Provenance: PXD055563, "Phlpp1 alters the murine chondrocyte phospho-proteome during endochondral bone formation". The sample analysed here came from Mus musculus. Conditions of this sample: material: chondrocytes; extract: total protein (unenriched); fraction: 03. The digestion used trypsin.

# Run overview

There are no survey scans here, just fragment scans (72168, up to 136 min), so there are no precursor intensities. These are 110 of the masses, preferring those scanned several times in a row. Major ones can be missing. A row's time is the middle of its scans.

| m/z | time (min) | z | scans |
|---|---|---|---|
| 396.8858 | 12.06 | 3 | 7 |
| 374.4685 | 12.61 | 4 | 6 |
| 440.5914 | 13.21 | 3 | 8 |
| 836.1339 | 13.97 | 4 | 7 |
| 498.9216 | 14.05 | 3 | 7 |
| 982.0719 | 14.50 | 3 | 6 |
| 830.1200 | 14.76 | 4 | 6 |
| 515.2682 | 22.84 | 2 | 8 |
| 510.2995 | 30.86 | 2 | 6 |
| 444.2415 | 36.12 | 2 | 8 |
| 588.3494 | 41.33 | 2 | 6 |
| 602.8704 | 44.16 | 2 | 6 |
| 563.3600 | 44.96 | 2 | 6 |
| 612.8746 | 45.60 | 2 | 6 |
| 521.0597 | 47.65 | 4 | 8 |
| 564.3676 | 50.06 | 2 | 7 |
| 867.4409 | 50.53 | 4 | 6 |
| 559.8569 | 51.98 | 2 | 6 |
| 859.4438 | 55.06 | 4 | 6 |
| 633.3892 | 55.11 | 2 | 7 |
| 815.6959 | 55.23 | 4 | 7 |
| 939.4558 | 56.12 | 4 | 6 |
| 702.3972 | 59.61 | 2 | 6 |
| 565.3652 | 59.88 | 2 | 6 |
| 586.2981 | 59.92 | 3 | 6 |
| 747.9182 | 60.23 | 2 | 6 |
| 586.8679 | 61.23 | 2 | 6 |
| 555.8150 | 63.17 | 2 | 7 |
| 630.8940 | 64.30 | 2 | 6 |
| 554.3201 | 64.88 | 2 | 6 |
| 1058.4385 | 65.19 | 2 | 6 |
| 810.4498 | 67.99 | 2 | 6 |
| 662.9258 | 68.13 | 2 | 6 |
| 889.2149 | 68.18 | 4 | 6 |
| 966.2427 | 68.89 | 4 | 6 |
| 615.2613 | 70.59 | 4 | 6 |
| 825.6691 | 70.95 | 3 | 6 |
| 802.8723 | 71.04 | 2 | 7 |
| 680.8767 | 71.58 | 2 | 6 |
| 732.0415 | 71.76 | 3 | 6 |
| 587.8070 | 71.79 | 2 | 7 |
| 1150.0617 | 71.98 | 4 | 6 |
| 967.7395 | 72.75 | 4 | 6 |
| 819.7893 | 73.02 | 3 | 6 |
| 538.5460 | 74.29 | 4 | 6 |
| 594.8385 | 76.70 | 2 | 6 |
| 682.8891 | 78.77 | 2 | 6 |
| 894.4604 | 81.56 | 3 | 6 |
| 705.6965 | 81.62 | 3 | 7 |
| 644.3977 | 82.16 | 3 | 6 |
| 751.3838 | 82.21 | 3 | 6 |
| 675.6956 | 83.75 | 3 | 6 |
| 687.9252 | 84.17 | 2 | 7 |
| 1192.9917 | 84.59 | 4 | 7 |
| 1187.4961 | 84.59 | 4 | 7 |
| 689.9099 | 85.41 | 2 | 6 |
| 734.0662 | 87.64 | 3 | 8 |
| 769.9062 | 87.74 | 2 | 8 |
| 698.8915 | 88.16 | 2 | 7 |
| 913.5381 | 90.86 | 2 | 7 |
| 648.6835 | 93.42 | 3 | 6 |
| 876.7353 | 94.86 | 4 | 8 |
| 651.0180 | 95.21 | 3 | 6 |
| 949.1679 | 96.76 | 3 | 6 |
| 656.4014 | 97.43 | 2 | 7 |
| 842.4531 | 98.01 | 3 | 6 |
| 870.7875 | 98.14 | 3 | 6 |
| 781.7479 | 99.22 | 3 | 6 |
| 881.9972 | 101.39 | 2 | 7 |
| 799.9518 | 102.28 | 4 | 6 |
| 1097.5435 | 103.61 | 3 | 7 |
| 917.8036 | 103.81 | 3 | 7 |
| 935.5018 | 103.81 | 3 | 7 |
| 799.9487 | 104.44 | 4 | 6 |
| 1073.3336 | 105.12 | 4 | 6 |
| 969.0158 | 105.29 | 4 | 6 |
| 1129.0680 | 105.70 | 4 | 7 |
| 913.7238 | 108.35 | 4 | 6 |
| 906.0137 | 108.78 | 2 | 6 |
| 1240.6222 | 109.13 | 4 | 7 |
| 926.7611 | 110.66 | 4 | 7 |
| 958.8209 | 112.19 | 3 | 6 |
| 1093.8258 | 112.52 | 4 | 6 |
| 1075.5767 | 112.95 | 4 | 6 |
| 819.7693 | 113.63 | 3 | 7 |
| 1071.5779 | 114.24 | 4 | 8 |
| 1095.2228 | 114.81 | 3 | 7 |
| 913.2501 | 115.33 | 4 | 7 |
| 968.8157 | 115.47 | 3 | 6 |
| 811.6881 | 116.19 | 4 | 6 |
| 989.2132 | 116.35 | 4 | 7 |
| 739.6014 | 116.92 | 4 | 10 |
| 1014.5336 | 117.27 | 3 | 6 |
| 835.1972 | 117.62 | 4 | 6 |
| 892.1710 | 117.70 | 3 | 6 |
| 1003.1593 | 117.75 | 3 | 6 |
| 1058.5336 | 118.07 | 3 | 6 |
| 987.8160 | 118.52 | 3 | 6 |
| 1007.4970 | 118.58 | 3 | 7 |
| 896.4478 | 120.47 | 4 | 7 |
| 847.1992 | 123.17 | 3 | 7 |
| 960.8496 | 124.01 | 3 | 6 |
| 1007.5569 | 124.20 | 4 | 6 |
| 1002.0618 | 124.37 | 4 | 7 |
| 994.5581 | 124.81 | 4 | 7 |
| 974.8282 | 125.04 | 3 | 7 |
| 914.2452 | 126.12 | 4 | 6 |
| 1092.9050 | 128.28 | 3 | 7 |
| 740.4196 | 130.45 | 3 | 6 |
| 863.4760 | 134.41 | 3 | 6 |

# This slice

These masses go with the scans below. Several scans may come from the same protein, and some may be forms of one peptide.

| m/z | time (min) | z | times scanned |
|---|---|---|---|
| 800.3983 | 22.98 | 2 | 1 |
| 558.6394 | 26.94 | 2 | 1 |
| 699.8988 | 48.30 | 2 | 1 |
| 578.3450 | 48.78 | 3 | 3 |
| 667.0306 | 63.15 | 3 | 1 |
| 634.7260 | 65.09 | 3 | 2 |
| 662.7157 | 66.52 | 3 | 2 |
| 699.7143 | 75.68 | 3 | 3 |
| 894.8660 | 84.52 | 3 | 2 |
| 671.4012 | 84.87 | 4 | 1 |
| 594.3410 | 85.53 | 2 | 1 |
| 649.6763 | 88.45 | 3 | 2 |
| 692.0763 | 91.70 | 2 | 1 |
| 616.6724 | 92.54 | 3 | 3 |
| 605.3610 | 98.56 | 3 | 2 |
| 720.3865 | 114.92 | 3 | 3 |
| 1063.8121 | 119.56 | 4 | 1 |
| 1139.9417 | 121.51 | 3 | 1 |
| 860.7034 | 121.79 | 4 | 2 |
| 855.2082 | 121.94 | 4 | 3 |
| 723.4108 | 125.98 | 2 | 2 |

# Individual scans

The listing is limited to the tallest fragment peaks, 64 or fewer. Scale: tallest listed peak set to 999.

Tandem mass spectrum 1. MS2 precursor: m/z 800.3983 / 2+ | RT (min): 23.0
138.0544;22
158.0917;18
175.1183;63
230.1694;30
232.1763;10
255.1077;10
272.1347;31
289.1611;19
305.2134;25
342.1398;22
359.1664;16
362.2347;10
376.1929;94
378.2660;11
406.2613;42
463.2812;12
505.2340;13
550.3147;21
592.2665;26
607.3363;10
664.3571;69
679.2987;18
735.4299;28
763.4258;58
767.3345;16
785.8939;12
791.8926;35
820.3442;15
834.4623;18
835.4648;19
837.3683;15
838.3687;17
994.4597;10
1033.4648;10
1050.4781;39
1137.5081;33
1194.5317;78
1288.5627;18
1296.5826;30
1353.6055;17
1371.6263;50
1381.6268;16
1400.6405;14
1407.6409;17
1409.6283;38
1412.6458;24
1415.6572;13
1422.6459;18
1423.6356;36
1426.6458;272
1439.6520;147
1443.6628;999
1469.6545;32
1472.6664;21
Fragment ions: y1 +R at 175.1183, y2 +N at 289.1611, y3 +S at 376.1929, y4 +E at 505.2340, y5 +S at 592.2665, y6 +S at 679.2987, y8 +AS at 837.3683, y11 +GGV at 1050.4781, y12 +S at 1137.5081, y13 +G at 1194.5317, b1 +[+304.2071]-T at 406.2613, b2 +G at 463.2812, b3 +S at 550.3147, b4 +G at 607.3363, b5 +G at 664.3571, b6 +V at 763.4258, b7 +A at 834.4623, y1-NH3 at 158.0917, y2-NH3 at 272.1347, y3-NH3 at 359.1664, y8-NH3 at 820.3442, a1 at 378.2660, a6 at 735.4299, tag ion at 305.2134, b7 isotope at 835.4648
Top hit: [+304.2071]-TGSGGVASSSESNR [confident, 99%]

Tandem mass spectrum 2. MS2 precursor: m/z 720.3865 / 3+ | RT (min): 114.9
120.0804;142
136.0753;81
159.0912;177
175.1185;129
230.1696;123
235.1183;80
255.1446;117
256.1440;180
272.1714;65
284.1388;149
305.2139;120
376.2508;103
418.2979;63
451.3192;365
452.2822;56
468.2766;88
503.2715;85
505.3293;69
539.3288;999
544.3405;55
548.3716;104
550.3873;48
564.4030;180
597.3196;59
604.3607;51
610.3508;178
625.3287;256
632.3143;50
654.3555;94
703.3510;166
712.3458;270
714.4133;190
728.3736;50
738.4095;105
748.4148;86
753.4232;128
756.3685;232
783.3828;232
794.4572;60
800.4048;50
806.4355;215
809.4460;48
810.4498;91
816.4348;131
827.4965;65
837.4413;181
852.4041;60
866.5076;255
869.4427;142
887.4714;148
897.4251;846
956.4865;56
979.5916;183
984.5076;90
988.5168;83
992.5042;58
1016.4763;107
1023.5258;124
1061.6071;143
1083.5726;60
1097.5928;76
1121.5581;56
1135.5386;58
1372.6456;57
Fragment ions: y1 +R at 175.1185, y2 +P at 272.1714, y5 +PVA at 539.3288, y6 +D at 654.3555, y7 +V at 753.4232, y8 +L at 866.5076, y9 +L at 979.5916, b1 +[+304.2071]-Y at 468.2766, b2 +E at 597.3196, b3 +D at 712.3458, b4 +A at 783.3828, b5 +N at 897.4251, y2-NH3 at 255.1446, y15-H2O^2 at 837.4413, int(PW-CO) at 256.1440, int(PW) at 284.1388, imm(Y) at 136.0753, imm(W) at 159.0912, tag ion at 305.2139
Top hit: [+304.2071]-YEDANPWLLVDPVAPR [confident, 99%]

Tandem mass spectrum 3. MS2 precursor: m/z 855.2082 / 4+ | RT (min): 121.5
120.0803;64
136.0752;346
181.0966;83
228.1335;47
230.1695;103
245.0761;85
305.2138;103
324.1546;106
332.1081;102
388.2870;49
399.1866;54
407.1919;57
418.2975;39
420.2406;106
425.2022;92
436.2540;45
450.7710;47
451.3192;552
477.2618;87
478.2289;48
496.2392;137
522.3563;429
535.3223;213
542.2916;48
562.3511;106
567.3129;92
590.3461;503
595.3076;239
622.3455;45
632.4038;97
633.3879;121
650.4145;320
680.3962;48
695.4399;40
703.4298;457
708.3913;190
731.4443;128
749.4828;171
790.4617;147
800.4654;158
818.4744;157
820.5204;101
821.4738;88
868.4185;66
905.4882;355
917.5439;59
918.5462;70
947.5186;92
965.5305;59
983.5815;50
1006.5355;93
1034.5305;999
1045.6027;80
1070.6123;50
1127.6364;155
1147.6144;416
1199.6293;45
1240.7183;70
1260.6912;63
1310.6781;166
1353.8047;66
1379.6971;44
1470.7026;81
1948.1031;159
Fragment ions: y1 +K[+304.2071] at 451.3192, y2 +A at 522.3563, y3 +Q at 650.4145, y4 +V at 749.4828, y5 +A at 820.5204, y6 +Y at 983.5815, y7 +S at 1070.6123, y8 +G at 1127.6364, y9 +L at 1240.7183, y10 +L at 1353.8047, y16 at 1948.1031, b1 +[+304.2071]-D at 420.2406, b2 +G at 477.2618, b3 +I at 590.3461, b4 +L at 703.4298, b5 +S at 790.4617, b6 +D at 905.4882, b7 +E at 1034.5305, b8 +I at 1147.6144, b9 +Y at 1310.6781, b10 +C[+57.0215] at 1470.7026, y3-H2O at 632.4038, y3-NH3 at 633.3879, a3 at 562.3511, a7 at 1006.5355, int(VQ) at 228.1335, int(DE) at 245.0761, int(PPE) at 324.1546, int(SDE) at 332.1081, int(PETA) at 399.1866, int(PPET) at 425.2022, int(PPETA) at 496.2392, int(PPETAV) at 595.3076, imm(Y) at 136.0752, tag ion at 305.2138
Top hit: [+304.2071]-DGILSDEIYC[+57.0215]PPETAVLLGSYAVQAK[+304.2071] [confident, 99%]

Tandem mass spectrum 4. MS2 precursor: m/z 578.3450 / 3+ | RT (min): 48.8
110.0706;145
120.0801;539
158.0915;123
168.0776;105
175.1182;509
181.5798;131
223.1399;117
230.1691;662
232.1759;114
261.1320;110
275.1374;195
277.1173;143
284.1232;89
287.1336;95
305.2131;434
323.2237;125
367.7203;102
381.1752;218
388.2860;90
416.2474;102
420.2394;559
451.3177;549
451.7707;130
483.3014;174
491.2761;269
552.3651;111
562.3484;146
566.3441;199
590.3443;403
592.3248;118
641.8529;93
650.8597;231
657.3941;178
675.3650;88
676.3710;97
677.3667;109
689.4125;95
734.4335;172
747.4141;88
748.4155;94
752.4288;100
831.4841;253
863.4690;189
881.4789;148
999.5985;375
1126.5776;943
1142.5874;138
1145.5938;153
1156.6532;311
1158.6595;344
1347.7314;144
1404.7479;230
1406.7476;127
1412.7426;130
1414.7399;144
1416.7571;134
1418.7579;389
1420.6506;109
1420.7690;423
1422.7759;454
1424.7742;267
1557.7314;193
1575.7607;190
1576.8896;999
Fragment ions: y1 +K[+304.2071] at 451.3177, y2 +D at 566.3441, y4 +PA at 734.4335, y4^2 at 367.7203, y5 +P at 831.4841, y5^2 at 416.2474, y10^2 at 657.3941, b1 +[+304.2071]-D at 420.2394, b2 +A at 491.2761, b3 +V at 590.3443, b4 +V at 689.4125, b6^2 +GR at 451.7707, b10^2 at 641.8529, a3 at 562.3484, int(PAD) at 284.1232, int(PPAD) at 381.1752, tag ion at 305.2131
Top hit: [+304.2071]-DAVVGRPPADK[+304.2071] [confident, 99%]

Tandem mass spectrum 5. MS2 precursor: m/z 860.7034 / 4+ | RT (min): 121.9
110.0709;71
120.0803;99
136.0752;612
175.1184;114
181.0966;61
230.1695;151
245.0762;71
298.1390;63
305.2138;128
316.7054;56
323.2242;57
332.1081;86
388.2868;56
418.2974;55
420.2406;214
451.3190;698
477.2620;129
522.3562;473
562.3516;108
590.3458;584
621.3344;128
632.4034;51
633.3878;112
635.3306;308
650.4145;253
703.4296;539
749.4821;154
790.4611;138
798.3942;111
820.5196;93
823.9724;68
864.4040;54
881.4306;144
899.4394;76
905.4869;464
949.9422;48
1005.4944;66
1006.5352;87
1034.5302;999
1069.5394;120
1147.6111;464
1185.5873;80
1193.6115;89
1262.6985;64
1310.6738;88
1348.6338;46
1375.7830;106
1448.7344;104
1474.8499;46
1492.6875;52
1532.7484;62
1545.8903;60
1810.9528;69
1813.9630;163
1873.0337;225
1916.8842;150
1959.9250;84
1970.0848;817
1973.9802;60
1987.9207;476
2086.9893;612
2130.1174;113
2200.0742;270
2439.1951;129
Against scan 3, this peptide measures about 21.98 Da heavier. Shared peaks include scan 3's b7, b8, b9, y1, y2, y3, y4 and y5. Shifted by that mass: that scan's y16 to 1970.0848.
Fragment ions: y1 +K[+304.2071] at 451.3190, y2 +A at 522.3562, y3 +Q at 650.4145, y4 +V at 749.4821, y5 +A at 820.5196, y15 at 1873.0337, y16 +P at 1970.0848, y17 +C[+57.0215] at 2130.1174, b1 +[+304.2071]-D at 420.2406, b2 +G at 477.2620, b3 +I at 590.3458, b4 +L at 703.4296, b5 +S at 790.4611, b6 +D at 905.4869, b7 +E at 1034.5302, b8 +I at 1147.6111, b9 +Y at 1310.6738, b14 at 1916.8842, b15 +A at 1987.9207, b16 +V at 2086.9893, b17 +L at 2200.0742, y3-H2O at 632.4034, y3-NH3 at 633.3878, b20-H2O at 2439.1951, a3 at 562.3516, a7 at 1006.5352, a15 at 1959.9250, int(DE) at 245.0762, int(SDE) at 332.1081, imm(Y) at 136.0752, tag ion at 305.2138
Top hit: [+304.2071]-DGILSDEIYC[+57.0215]PPETAVLLGSYAVQAK[+304.2071] plus a sodium ion in place of a proton (+21.982 Da), site not determined [fairly confident, 90%]

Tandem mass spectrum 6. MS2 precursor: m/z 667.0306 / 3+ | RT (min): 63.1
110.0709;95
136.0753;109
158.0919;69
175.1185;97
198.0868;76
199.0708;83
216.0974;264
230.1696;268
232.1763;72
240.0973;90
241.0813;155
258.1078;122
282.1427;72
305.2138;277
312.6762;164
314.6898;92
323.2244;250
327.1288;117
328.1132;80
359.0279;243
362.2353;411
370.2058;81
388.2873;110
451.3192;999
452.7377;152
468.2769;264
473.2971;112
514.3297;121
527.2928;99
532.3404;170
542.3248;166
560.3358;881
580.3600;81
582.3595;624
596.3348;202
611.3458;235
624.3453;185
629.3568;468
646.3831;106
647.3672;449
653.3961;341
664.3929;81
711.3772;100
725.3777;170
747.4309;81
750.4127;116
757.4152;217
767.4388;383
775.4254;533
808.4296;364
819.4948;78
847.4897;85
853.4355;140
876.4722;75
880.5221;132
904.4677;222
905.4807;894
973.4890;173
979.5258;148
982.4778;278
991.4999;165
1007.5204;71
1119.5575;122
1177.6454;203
Fragment ions: y1 +K[+304.2071] at 451.3192, y2 +M at 582.3595, y3 +A at 653.3961, y4 +N at 767.4388, y5 +L at 880.5221, b1 +[+304.2071]-G at 362.2353, b3 +PT at 560.3358, b4 +S at 647.3672, b5 +Q at 775.4254, b6 +E at 904.4677, b7 +S at 991.4999, b8 +Q at 1119.5575, y4-NH3 at 750.4127, y10-H2O^2 at 711.3772, b3-H2O at 542.3248, b4-H2O at 629.3568, b5-H2O at 757.4152, b7-H2O at 973.4890, a3 at 532.3404, a5 at 747.4309, a6 at 876.4722, int(SQ-H2O) at 198.0868, int(SQ) at 216.0974, int(QE-H2O) at 240.0973, int(QE) at 258.1078, tag ion at 305.2138
Top hit: [+304.2071]-GPTSQESQLNAMK[+304.2071] [confident, 99%]

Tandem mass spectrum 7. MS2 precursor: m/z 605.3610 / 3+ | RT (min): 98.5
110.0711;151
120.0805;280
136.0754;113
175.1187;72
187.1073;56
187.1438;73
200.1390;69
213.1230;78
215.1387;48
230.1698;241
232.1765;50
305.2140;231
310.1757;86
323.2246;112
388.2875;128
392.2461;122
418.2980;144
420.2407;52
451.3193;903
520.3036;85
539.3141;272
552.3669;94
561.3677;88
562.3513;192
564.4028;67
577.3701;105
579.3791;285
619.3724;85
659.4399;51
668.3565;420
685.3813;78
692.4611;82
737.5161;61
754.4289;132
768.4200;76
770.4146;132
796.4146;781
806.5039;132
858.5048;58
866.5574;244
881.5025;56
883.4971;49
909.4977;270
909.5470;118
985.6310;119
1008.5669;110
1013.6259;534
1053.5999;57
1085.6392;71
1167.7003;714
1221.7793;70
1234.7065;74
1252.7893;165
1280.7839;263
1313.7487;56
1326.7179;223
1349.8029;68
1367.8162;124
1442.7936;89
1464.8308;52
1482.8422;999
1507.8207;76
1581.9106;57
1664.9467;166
Fragment ions: y1 +K[+304.2071] at 451.3193, y2 +Q at 579.3791, y3 +L at 692.4611, y4 +N at 806.5039, b1 +[+304.2071]-S at 392.2461, b2 +F at 539.3141, b3 +E at 668.3565, b4 +Q at 796.4146, b5 +L at 909.4977, b6 +V at 1008.5669, y2-H2O at 561.3677, y2-NH3 at 562.3513, a4 at 768.4200, a5 at 881.5025, imm(F) at 120.0805, tag ion at 305.2140
Top hit: [+304.2071]-SFEQLVNLQK[+304.2071] [confident, 99%]

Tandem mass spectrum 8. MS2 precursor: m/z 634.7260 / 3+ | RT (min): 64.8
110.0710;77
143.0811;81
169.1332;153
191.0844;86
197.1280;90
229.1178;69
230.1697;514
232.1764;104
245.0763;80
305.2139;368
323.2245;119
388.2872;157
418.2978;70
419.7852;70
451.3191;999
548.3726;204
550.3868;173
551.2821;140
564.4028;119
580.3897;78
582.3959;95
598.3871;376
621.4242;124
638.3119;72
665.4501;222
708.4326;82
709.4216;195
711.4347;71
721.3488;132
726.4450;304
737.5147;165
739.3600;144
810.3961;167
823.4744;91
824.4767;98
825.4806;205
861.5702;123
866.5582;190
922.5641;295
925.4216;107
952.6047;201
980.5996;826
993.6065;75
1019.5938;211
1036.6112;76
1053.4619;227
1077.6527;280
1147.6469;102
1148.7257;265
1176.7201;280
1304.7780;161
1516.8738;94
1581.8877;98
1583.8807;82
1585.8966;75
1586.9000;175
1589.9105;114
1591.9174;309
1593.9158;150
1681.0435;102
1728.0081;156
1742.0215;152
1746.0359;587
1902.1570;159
Fragment ions: y1 +K[+304.2071] at 451.3191, y2 +F at 598.3871, y3 +Q at 726.4450, y5 +PV at 922.5641, y6 +N at 1036.6112, b1 +[+304.2071]-K[+304.2071] at 737.5147, b2 +E at 866.5582, b3 +N at 980.5996, b4 +P at 1077.6527, b5 +V at 1176.7201, b6 +Q at 1304.7780, y3-H2O at 708.4326, y3-NH3 at 709.4216, y7-H2O at 1147.6469, a3 at 952.6047, a5 at 1148.7257, precursor at 1902.1570, tag ion at 305.2139
Top hit: [+304.2071]-K[+304.2071]ENPVQFK[+304.2071] [confident, 99%]

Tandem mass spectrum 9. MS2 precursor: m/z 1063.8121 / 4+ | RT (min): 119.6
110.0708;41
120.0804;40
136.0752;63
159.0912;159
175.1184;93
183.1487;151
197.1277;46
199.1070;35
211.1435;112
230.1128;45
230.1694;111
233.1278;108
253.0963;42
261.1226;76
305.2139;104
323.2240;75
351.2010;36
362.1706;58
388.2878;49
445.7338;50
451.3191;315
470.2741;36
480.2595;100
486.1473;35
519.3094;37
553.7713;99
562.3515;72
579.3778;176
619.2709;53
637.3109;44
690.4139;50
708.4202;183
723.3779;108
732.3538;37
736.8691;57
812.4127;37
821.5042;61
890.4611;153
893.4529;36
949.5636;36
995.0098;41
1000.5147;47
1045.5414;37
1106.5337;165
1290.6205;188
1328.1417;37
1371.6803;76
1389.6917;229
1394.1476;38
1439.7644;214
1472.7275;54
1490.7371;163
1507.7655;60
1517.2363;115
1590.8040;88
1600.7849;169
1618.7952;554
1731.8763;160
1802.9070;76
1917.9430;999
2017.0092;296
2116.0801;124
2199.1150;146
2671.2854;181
Fragment ions: y1 +K[+304.2071] at 451.3191, y2 +Q at 579.3778, y3 +E at 708.4202, y4 +L at 821.5042, y5 +Q at 949.5636, y9 at 1439.7644, b5 at 890.4611, b5^2 at 445.7338, b7 +SE at 1106.5337, b7^2 at 553.7713, b9 +PS at 1290.6205, b10 +V at 1389.6917, b11 +T at 1490.7371, b12 +Q at 1618.7952, b13 +I at 1731.8763, b14 +A at 1802.9070, b15 +D at 1917.9430, b16 +V at 2017.0092, b17 +V at 2116.0801, y2-NH3 at 562.3515, b3-NH3^2 at 351.2010, b10-H2O at 1371.6803, b11-H2O at 1472.7275, b11-H2O^2 at 736.8691, b12-H2O at 1600.7849, b14-NH3^2 at 893.4529, b18-H2O at 2199.1150, a3 at 690.4139, a12 at 1590.8040, int(PL-CO) at 183.1487, int(VP) at 197.1277, int(TP) at 199.1070, int(PL) at 211.1435, int(TQ) at 230.1128, int(PY-CO) at 233.1278, int(PY) at 261.1226, int(PYT) at 362.1706, int(PYTEQ) at 619.2709, int(PYTEQL) at 732.3538, imm(Y) at 136.0752, imm(W) at 159.0912, tag ion at 305.2139
Top hit: [+304.2071]-RQEGDSEPSVTQIADVVTPLWTVPYTEQLEQK[+304.2071] [confident, 99%]

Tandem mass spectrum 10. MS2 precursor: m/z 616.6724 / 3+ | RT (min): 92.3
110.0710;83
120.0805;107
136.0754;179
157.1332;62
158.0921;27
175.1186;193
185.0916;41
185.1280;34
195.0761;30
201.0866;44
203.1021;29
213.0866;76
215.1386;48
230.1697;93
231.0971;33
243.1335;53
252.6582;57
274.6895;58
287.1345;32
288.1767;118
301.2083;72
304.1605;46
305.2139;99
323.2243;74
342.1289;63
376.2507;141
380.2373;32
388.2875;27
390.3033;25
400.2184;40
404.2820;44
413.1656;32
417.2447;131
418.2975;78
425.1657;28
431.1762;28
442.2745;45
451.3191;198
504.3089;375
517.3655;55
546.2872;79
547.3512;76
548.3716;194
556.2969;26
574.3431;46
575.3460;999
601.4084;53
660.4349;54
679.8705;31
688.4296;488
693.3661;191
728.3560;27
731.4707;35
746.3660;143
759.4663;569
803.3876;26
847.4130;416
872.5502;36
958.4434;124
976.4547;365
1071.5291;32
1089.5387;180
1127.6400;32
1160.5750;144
Fragment ions: y1 +R at 175.1186, y2 +E at 304.1605, y3 +L at 417.2447, y4 +E at 546.2872, y6 +EA at 746.3660, y7 +T at 847.4130, y8 +E at 976.4547, y9 +I at 1089.5387, y10 +A at 1160.5750, b1 +[+304.2071]-A at 376.2507, b2 +Q at 504.3089, b3 +A at 575.3460, b4 +L at 688.4296, b5 +A at 759.4663, b6 +I at 872.5502, y1-NH3 at 158.0921, y2-NH3 at 287.1345, y3-NH3 at 400.2184, y6-H2O at 728.3560, y8-H2O at 958.4434, y9-H2O at 1071.5291, a3 at 547.3512, a4 at 660.4349, a5 at 731.4707, int(AL-CO) at 157.1332, int(AL) at 185.1280, int(EA) at 201.0866, int(ET-CO) at 203.1021, int(ET-H2O) at 213.0866, int(IE-CO) at 215.1386, int(ET) at 231.0971, int(IE) at 243.1335, int(ETEA) at 431.1762, tag ion at 305.2139
Top hit: [+304.2071]-AQALAIETEAELER [confident, 99%]

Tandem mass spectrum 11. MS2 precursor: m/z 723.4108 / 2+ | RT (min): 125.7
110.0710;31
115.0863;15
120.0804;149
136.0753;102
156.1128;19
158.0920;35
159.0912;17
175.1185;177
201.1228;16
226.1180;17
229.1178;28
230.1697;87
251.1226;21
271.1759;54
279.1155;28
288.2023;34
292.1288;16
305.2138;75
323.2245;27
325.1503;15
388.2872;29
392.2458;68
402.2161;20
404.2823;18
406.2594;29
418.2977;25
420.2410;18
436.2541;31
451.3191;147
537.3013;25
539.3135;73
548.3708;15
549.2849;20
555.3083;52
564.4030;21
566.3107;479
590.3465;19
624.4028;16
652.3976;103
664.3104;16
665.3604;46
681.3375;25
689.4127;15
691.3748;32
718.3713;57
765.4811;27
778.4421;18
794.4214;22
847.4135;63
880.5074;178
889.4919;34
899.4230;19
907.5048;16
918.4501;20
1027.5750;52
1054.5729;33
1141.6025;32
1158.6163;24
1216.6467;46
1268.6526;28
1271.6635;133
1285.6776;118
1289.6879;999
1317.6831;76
Fragment ions: y1 +R at 175.1185, y2 +L at 288.2023, y4 +FM at 566.3107, y5 +D at 681.3375, y6 +L at 794.4214, y7 +I at 907.5048, y8 +F at 1054.5729, b1 +[+304.2071]-S at 392.2458, b2 +F at 539.3135, b3 +I at 652.3976, b4 +L at 765.4811, b5 +D at 880.5074, b6 +F at 1027.5750, b7 +M at 1158.6163, y1-NH3 at 158.0920, y2-NH3 at 271.1759, y3-NH3 at 402.2161, y4-NH3 at 549.2849, y5-NH3 at 664.3104, y7-H2O at 889.4919, a3 at 624.4028, imm(F) at 120.0804, tag ion at 305.2138
Top hit: [+304.2071]-SFILDFMLR [leaning, 80%] / [+304.2071]-SFLLDFMLR [doubtful, 20%]

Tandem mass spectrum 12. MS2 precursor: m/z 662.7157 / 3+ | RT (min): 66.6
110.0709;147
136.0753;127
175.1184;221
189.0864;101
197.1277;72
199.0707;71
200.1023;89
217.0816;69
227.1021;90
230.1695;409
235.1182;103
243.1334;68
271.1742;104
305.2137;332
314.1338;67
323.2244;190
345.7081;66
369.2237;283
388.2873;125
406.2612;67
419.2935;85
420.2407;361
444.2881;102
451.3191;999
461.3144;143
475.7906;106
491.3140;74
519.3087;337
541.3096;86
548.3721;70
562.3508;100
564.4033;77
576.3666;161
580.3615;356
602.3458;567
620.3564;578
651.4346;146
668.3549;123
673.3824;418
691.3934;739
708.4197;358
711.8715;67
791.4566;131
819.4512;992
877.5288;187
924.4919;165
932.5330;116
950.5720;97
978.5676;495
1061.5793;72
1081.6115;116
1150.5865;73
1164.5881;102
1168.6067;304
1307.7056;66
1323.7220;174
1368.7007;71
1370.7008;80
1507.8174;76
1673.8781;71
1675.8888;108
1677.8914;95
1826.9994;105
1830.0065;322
Fragment ions: y1 +K[+304.2071] at 451.3191, y2 +L at 564.4033, y3 +S at 651.4346, y5 +PE at 877.5288, b1 +[+304.2071]-R at 461.3144, b6 at 978.5676, b9^2 +MPE at 668.3549, b10^2 +S at 711.8715, y11-H2O at 1507.8174, b2-NH3^2 at 271.1742, a6 at 950.5720, tag ion at 305.2137
Top hit: [+304.2071]-RPPPPEMPESLK[+304.2071] [confident, 99%]

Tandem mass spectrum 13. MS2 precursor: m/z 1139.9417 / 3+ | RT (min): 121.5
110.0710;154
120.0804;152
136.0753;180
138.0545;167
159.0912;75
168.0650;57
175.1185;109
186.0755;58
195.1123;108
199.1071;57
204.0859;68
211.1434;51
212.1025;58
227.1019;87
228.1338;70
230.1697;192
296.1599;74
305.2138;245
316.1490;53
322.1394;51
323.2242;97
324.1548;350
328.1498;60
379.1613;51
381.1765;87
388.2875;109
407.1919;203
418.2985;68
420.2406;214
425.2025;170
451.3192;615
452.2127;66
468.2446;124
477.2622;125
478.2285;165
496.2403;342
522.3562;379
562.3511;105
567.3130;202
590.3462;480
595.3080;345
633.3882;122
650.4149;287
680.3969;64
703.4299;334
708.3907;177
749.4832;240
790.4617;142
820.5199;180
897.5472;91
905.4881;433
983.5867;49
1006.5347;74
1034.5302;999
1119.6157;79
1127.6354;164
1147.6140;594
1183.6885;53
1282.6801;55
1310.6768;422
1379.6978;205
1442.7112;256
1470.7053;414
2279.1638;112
The same neutral mass as scan 3, in a different charge state and at about the same time. The peaks in common include that scan's b10, y1, y2, y3, y4, y5, y6 and y8.
Fragment ions: y1 +K[+304.2071] at 451.3192, y2 +A at 522.3562, y3 +Q at 650.4149, y4 +V at 749.4832, y5 +A at 820.5199, y6 +Y at 983.5867, y8 +GS at 1127.6354, b1 +[+304.2071]-D at 420.2406, b2 +G at 477.2622, b3 +I at 590.3462, b4 +L at 703.4299, b5 +S at 790.4617, b6 +D at 905.4881, b7 +E at 1034.5302, b8 +I at 1147.6140, b9 +Y at 1310.6768, b10 +C[+57.0215] at 1470.7053, y3-NH3 at 633.3882, a3 at 562.3511, a7 at 1006.5347, a8 at 1119.6157, a9 at 1282.6801, a10 at 1442.7112, int(PP) at 195.1123, int(PE-CO) at 199.1071, int(PE) at 227.1019, int(VQ) at 228.1338, int(LSD) at 316.1490, int(SYA) at 322.1394, int(PPE) at 324.1548, int(PET) at 328.1498, int(GSYA) at 379.1613, int(PPET) at 425.2025, int(PPETA) at 496.2403, int(PPETAV) at 595.3080, imm(Y) at 136.0753, tag ion at 305.2138
Top hit: [+304.2071]-DGILSDEIYC[+57.0215]PPETAVLLGSYAVQAK[+304.2071] [confident, 99%]

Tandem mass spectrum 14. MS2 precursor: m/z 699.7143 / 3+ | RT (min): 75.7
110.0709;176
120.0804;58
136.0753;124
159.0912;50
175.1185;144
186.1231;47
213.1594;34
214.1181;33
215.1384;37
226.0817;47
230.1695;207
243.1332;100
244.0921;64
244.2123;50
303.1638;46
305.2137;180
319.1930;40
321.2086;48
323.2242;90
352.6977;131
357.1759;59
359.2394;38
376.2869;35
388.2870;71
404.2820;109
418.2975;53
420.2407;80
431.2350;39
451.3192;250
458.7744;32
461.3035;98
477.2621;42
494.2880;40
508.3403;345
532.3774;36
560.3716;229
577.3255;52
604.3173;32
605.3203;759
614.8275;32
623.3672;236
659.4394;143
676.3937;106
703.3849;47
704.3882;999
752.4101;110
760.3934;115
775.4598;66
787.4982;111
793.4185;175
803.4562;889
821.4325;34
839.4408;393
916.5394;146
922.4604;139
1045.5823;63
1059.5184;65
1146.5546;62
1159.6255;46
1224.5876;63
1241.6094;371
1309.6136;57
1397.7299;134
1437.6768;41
Fragment ions: y1 +K[+304.2071] at 451.3192, y2 +G at 508.3403, y3 +D at 623.3672, y4 +E at 752.4101, y5 +S at 839.4408, b1 +[+304.2071]-D at 420.2407, b2 +G at 477.2621, b3 +Q at 605.3203, b4 +V at 704.3882, b5 +V at 803.4562, b6 +L at 916.5394, b7 +E at 1045.5823, b8 +N at 1159.6255, y5-H2O at 821.4325, a3 at 577.3255, a4 at 676.3937, a5 at 775.4598, int(NV-CO) at 186.1231, int(VL) at 213.1594, int(NV) at 214.1181, int(LE-CO) at 215.1384, int(EN-H2O) at 226.0817, int(LE) at 243.1332, int(EN) at 244.0921, int(LEN) at 357.1759, tag ion at 305.2137
Top hit: [+304.2071]-DGQVVLENVSEDGK[+304.2071] [confident, 99%]

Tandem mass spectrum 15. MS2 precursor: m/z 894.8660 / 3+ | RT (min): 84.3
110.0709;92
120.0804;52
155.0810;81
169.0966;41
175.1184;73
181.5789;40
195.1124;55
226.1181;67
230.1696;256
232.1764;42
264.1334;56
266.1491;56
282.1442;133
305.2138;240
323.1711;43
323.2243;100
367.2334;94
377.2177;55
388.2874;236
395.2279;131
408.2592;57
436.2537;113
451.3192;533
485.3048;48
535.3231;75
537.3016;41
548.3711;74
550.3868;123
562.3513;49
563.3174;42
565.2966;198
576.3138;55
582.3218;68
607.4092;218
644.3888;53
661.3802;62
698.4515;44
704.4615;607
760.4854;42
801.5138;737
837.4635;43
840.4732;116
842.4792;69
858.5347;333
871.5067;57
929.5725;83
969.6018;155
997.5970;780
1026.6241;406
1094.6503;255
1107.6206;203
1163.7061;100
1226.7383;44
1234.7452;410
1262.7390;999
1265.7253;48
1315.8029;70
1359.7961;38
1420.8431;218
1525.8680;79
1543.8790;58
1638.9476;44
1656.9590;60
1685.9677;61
Fragment ions: y1 +K[+304.2071] at 451.3192, y2 +V at 550.3868, y3 +G at 607.4092, y4 +P at 704.4615, y5 +P at 801.5138, y6 +G at 858.5347, y7 +A at 929.5725, y8 +P at 1026.6241, y10 +SL at 1226.7383, y12 +PP at 1420.8431, b1 +[+304.2071]-M at 436.2537, b2 +E at 565.2966, b3 +K[+304.2071] at 997.5970, b4 +P at 1094.6503, b6 +PA at 1262.7390, b7 +P at 1359.7961, b9 +PS at 1543.8790, b10 +L at 1656.9590, b9-H2O at 1525.8680, b10-H2O at 1638.9476, b17-H2O^2 at 1107.6206, a1 at 408.2592, a2 at 537.3016, a3 at 969.6018, a6 at 1234.7452, int(GP) at 155.0810, int(PA) at 169.0966, int(PP) at 195.1124, int(PAG) at 226.1181, int(PPS-H2O) at 264.1334, int(PPA) at 266.1491, int(PPS) at 282.1442, int(PAGP) at 323.1711, int(PPSL) at 395.2279, int(EK[+304.2071]) at 562.3513, int(PAPPSL) at 563.3174, int(K[+304.2071]PPA) at 698.4515, tag ion at 305.2138
Top hit: [+304.2071]-MEK[+304.2071]PPAPPSLPAGPPGVK[+304.2071] [confident, 99%]

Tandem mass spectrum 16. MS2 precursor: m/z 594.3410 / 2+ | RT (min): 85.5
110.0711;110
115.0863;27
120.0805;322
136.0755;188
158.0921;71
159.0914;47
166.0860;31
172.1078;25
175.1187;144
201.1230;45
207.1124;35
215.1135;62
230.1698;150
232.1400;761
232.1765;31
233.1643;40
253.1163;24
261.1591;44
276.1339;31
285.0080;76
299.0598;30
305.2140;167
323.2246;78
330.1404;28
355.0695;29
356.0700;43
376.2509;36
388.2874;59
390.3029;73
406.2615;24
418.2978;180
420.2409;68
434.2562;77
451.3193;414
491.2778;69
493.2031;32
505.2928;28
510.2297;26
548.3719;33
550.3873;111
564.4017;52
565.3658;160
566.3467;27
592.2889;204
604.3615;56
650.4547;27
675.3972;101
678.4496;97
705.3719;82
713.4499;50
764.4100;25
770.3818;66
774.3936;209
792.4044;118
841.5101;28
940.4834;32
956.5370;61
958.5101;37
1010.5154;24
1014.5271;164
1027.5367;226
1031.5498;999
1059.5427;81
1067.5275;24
Fragment ions: y1 +R at 175.1187, y2 +G at 232.1400, y4 +YD at 510.2297, y6 +FI at 770.3818, b1 +[+304.2071]-I at 418.2978, b2 +F at 565.3658, b3 +I at 678.4496, b4 +Y at 841.5101, b5 +D at 956.5370, y1-NH3 at 158.0921, y2-NH3 at 215.1135, y3-NH3 at 330.1404, y4-NH3 at 493.2031, a1 at 390.3029, a3 at 650.4547, imm(F) at 120.0805, imm(Y) at 136.0755, tag ion at 305.2140
Top hit: [+304.2071]-IFIYDGR [confident, 99%]

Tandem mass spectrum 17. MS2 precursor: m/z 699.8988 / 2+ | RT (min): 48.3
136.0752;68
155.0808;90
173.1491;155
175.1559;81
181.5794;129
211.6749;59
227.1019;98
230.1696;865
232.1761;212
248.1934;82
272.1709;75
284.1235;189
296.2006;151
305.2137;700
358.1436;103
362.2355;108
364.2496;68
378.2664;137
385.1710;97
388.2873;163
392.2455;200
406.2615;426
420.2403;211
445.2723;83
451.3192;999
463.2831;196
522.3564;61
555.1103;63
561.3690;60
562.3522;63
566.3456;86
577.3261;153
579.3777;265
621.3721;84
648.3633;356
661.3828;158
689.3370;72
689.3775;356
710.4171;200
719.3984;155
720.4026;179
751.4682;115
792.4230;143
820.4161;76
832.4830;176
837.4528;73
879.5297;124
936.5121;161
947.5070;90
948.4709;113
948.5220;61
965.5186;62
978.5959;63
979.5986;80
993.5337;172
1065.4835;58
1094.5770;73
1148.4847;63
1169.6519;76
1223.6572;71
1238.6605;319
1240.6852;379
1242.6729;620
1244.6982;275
Fragment ions: y1 +K[+304.2071] at 451.3192, y2 +Q at 579.3777, y3 +M at 710.4171, y5 +PE at 936.5121, y6 +G at 993.5337, b1 +[+304.2071]-T at 406.2615, b2 +G at 463.2831, b4 +PE at 689.3775, b5 +M at 820.4161, b6 +Q at 948.4709, y2-H2O at 561.3690, y2-NH3 at 562.3522, b2-H2O at 445.2723, a1 at 378.2664, a4 at 661.3828, a5 at 792.4230, int(GPE) at 284.1235, int(PEM) at 358.1436, tag ion at 305.2137
Top hit: [+304.2071]-TGPEMQK[+304.2071] [confident, 99%]

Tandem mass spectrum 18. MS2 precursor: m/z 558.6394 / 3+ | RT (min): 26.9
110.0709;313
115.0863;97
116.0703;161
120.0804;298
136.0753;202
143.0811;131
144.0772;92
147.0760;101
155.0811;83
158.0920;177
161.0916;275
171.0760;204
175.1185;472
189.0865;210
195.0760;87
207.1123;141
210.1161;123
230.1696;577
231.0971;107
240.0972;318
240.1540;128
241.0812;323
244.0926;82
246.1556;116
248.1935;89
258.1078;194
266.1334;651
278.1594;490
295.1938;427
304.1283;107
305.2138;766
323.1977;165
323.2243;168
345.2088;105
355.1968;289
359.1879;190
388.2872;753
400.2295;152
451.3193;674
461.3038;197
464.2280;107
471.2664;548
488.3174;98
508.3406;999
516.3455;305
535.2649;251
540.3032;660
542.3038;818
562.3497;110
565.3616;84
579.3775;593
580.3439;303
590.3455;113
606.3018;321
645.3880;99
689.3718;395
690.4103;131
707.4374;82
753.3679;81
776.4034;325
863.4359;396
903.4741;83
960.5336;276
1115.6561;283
Fragment ions: y1 +K[+304.2071] at 451.3193, y2 +G at 508.3406, y3 +A at 579.3775, y4 +Q at 707.4374, b2 +M[+15.9949]K[+304.2071] at 580.3439, b3^2 +E at 355.1968, y3-NH3 at 562.3497, y4-NH3 at 690.4103, b2-CH4SO at 516.3455, b3-CH4SO at 645.3880, b5-CH4SO at 903.4741, tag ion at 305.2138
Top hit: M[+15.9949]K[+304.2071]EEEQAGK[+304.2071] [confident, 99%]

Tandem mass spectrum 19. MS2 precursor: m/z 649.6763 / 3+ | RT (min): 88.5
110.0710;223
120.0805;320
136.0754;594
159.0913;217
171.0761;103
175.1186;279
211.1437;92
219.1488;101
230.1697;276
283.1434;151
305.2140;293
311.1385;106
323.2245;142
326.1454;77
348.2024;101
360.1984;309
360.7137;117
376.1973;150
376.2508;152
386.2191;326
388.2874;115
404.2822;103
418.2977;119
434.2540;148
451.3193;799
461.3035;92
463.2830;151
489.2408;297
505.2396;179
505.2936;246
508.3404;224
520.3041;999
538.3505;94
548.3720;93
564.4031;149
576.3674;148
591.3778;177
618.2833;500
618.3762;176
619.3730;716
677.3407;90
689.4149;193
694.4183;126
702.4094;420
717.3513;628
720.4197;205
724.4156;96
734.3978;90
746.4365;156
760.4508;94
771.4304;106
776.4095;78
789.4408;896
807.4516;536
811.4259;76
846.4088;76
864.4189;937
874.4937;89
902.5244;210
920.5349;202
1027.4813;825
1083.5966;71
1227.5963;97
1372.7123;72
Fragment ions: y1 +R at 175.1186, y3 +GQ at 360.1984, y4 +E at 489.2408, y5 +E at 618.2833, y6 +V at 717.3513, y7 +F at 864.4189, y8 +Y at 1027.4813, y10 +SL at 1227.5963, b1 +[+304.2071]-A at 376.2508, b2 +S at 463.2830, b3 +G at 520.3041, b4 +V at 619.3730, b5 +T at 720.4197, b6 +S at 807.4516, b7 +L at 920.5349, b8 +Y at 1083.5966, y7-H2O at 846.4088, y8-H2O^2 at 505.2396, b5-H2O at 702.4094, b6-H2O at 789.4408, b7-H2O at 902.5244, a4 at 591.3778, int(YF-CO) at 283.1434, int(YF) at 311.1385, imm(F) at 120.0805, imm(Y) at 136.0754, tag ion at 305.2140
Top hit: [+304.2071]-ASGVTSLYFVEEGQR [confident, 99%]

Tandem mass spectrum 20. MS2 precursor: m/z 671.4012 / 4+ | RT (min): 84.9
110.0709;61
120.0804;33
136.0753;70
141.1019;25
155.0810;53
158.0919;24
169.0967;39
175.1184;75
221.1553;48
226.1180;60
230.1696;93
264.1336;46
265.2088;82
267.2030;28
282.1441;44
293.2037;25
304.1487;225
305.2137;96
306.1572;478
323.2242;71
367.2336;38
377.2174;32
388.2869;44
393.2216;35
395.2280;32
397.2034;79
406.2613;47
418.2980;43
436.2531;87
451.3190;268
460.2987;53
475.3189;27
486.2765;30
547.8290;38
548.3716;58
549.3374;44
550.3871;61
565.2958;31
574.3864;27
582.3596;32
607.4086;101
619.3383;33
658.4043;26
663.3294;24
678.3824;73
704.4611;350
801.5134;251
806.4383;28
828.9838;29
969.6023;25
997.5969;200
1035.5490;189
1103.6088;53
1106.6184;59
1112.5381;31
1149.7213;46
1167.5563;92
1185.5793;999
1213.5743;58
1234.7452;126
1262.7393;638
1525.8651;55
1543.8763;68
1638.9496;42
The same neutral mass as scan 15, in a different charge state. The peaks in common include scan 15's b3, b6, b9, y1, y2, y3, y4 and y5.
Fragment ions: y1 +K[+304.2071] at 451.3190, y2 +V at 550.3871, y3 +G at 607.4086, y4 +P at 704.4611, y5 +P at 801.5134, b1 +[+304.2071]-M at 436.2531, b2 +E at 565.2958, b3 +K[+304.2071] at 997.5969, b4^2 +P at 547.8290, b6 +PA at 1262.7393, b9 +PPS at 1543.8763, b10^2 +L at 828.9838, b9-H2O at 1525.8651, b10-H2O at 1638.9496, a3 at 969.6023, a6 at 1234.7452, int(PAG) at 226.1180, int(PPS-H2O) at 264.1336, int(PPS) at 282.1441, int(PPSL) at 395.2280, tag ion at 305.2137
Top hit: [+304.2071]-MEK[+304.2071]PPAPPSLPAGPPGVK[+304.2071] [confident, 99%]

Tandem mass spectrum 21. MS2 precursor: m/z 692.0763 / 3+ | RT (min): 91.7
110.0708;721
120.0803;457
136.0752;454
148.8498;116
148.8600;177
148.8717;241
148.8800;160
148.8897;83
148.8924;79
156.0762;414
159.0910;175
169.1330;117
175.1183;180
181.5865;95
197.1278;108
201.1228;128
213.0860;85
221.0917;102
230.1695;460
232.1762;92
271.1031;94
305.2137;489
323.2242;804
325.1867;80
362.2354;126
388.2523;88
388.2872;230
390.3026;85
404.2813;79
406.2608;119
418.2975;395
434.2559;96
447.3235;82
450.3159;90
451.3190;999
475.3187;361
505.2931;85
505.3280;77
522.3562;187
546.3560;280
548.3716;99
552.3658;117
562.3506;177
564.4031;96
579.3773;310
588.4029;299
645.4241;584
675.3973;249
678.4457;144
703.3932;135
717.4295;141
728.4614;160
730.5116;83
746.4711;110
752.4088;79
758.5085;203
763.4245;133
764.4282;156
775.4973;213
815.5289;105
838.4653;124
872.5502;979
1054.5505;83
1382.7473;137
Fragment ions: y1 +K[+304.2071] at 451.3190, y2 +Q at 579.3773, y3 +V at 678.4457, y4 +P at 775.4973, y4^2 at 388.2523, y5 +P at 872.5502, b1 +[+304.2071]-G at 362.2354, b2 +L at 475.3187, b3 +L at 588.4029, b4 +G at 645.4241, b5 +L at 758.5085, b6 +G at 815.5289, y2-NH3 at 562.3506, a2 at 447.3235, a5 at 730.5116, int(PVQ) at 325.1867, tag ion at 305.2137
Top hit: [+304.2071]-GLLGLGSDGQPPVQK[+304.2071] [confident, 99%]

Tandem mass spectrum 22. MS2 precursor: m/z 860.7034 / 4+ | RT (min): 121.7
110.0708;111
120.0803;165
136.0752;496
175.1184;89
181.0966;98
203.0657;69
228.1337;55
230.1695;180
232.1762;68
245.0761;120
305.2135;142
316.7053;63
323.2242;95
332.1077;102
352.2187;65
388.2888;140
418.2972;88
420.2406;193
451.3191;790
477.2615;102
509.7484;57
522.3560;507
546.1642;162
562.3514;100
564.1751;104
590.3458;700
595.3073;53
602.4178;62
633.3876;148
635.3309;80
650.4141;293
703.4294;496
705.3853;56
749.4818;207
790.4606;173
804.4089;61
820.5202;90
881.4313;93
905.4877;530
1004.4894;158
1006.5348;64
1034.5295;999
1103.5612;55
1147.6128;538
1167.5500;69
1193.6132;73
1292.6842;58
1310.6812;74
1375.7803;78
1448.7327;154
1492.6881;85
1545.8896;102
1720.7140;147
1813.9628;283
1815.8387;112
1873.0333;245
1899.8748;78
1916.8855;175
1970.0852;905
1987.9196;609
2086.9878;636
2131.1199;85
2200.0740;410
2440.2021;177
The same precursor as scan 5 and at about the same time. Shared peaks include that scan's b17, y1, y2, y3, y4, y5, y15 and y16.
Fragment ions: y1 +K[+304.2071] at 451.3191, y2 +A at 522.3560, y3 +Q at 650.4141, y4 +V at 749.4818, y5 +A at 820.5202, y15 at 1873.0333, y16 +P at 1970.0852, b1 +[+304.2071]-D at 420.2406, b2 +G at 477.2615, b3 +I at 590.3458, b4 +L at 703.4294, b5 +S at 790.4606, b6 +D at 905.4877, b7 +E at 1034.5295, b8 +I at 1147.6128, b9 +Y at 1310.6812, b13 at 1815.8387, b14 +T at 1916.8855, b15 +A at 1987.9196, b16 +V at 2086.9878, b17 +L at 2200.0740, y3-NH3 at 633.3876, a3 at 562.3514, a7 at 1006.5348, int(SD) at 203.0657, int(VQ) at 228.1337, int(DE) at 245.0761, int(SDE) at 332.1077, imm(Y) at 136.0752, tag ion at 305.2135
Top hit: [+304.2071]-DGILSDEIYC[+57.0215]PPETAVLLGSYAVQAK[+304.2071] and a sodium ion in place of a proton (+21.982 Da), position not fixed by the fragments [fairly confident, 90%]

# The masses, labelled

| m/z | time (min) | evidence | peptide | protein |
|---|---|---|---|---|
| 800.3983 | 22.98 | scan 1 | [+304.2071]-TGSGGVASSSESNR | Sf3a2 |
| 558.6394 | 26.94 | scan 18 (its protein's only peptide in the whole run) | M[+15.9949]K[+304.2071]EEEQAGK[+304.2071] | Rwdd1 (rests on one peptide) |
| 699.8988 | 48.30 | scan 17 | [+304.2071]-TGPEMQK[+304.2071] | Minpp1 |
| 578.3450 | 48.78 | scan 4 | [+304.2071]-DAVVGRPPADK[+304.2071] | Atl3 |
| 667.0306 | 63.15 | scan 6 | [+304.2071]-GPTSQESQLNAMK[+304.2071] | Ints12 |
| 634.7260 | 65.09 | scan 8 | [+304.2071]-K[+304.2071]ENPVQFK[+304.2071] | Ezr |
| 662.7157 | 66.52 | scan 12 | [+304.2071]-RPPPPEMPESLK[+304.2071] | Slc25a3 |
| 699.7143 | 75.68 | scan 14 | [+304.2071]-DGQVVLENVSEDGK[+304.2071] | Renbp |
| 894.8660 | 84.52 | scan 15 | [+304.2071]-MEK[+304.2071]PPAPPSLPAGPPGVK[+304.2071] | Sf3a2 |
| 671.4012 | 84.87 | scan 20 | [+304.2071]-MEK[+304.2071]PPAPPSLPAGPPGVK[+304.2071] | Sf3a2 |
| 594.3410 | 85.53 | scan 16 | [+304.2071]-IFIYDGR | Ppwd1 |
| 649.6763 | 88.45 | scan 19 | [+304.2071]-ASGVTSLYFVEEGQR | Trmt2a |
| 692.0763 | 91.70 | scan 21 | [+304.2071]-GLLGLGSDGQPPVQK[+304.2071] | Mvp |
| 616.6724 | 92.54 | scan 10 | [+304.2071]-AQALAIETEAELER | Mvp |
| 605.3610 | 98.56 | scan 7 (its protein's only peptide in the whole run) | [+304.2071]-SFEQLVNLQK[+304.2071] | Chd1l (rests on one peptide) |
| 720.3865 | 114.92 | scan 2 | [+304.2071]-YEDANPWLLVDPVAPR | Minpp1 |
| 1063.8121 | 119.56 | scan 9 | [+304.2071]-RQEGDSEPSVTQIADVVTPLWTVPYTEQLEQK[+304.2071] | Trmt2a |
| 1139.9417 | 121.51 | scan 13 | [+304.2071]-DGILSDEIYC[+57.0215]PPETAVLLGSYAVQAK[+304.2071] | Ezr |
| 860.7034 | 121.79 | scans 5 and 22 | [+304.2071]-DGILSDEIYC[+57.0215]PPETAVLLGSYAVQAK[+304.2071] plus a sodium ion in place of a proton (+21.982 Da), site not determined | Ezr |
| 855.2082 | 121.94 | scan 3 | [+304.2071]-DGILSDEIYC[+57.0215]PPETAVLLGSYAVQAK[+304.2071] | Ezr |
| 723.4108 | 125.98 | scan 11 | [+304.2071]-SFILDFMLR (I or L uncertain) | Atl3 (or a close relative) |

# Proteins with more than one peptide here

- Scans 1, 15 and 20: 2 peptides of Splicing factor 3A subunit 2 (Sf3a2, Q62203). These scans cover residues 11-24 and 204-221 of its 475 residues.
- Scans 2 and 17: 2 peptides of Multiple inositol polyphosphate phosphatase 1 (Minpp1, Q9Z2L6). These scans cover residues 53-68 and 248-254 of its 481 residues.
- Scans 3, 5, 8, 13 and 22: 2 peptides of Ezrin (Ezr, P26040). These scans cover residues 72-79 and 108-133 of its 586 residues.
- Scans 4 and 11: 2 peptides of Atlastin-3 (Atl3, Q91YH5). These scans cover residues 74-82 and 528-538 of its 541 residues. 1 of the peptides could also come from a close relative.
- Scans 9 and 19: 2 peptides of tRNA (uracil-5-)-methyltransferase homolog A (Trmt2a, Q8BNV1). These scans cover residues 146-177 and 350-364 of its 613 residues.
- Scans 10 and 21: 2 peptides of Major vault protein (Mvp, Q9EQK5). These scans cover residues 748-761 and 847-861 of its 861 residues.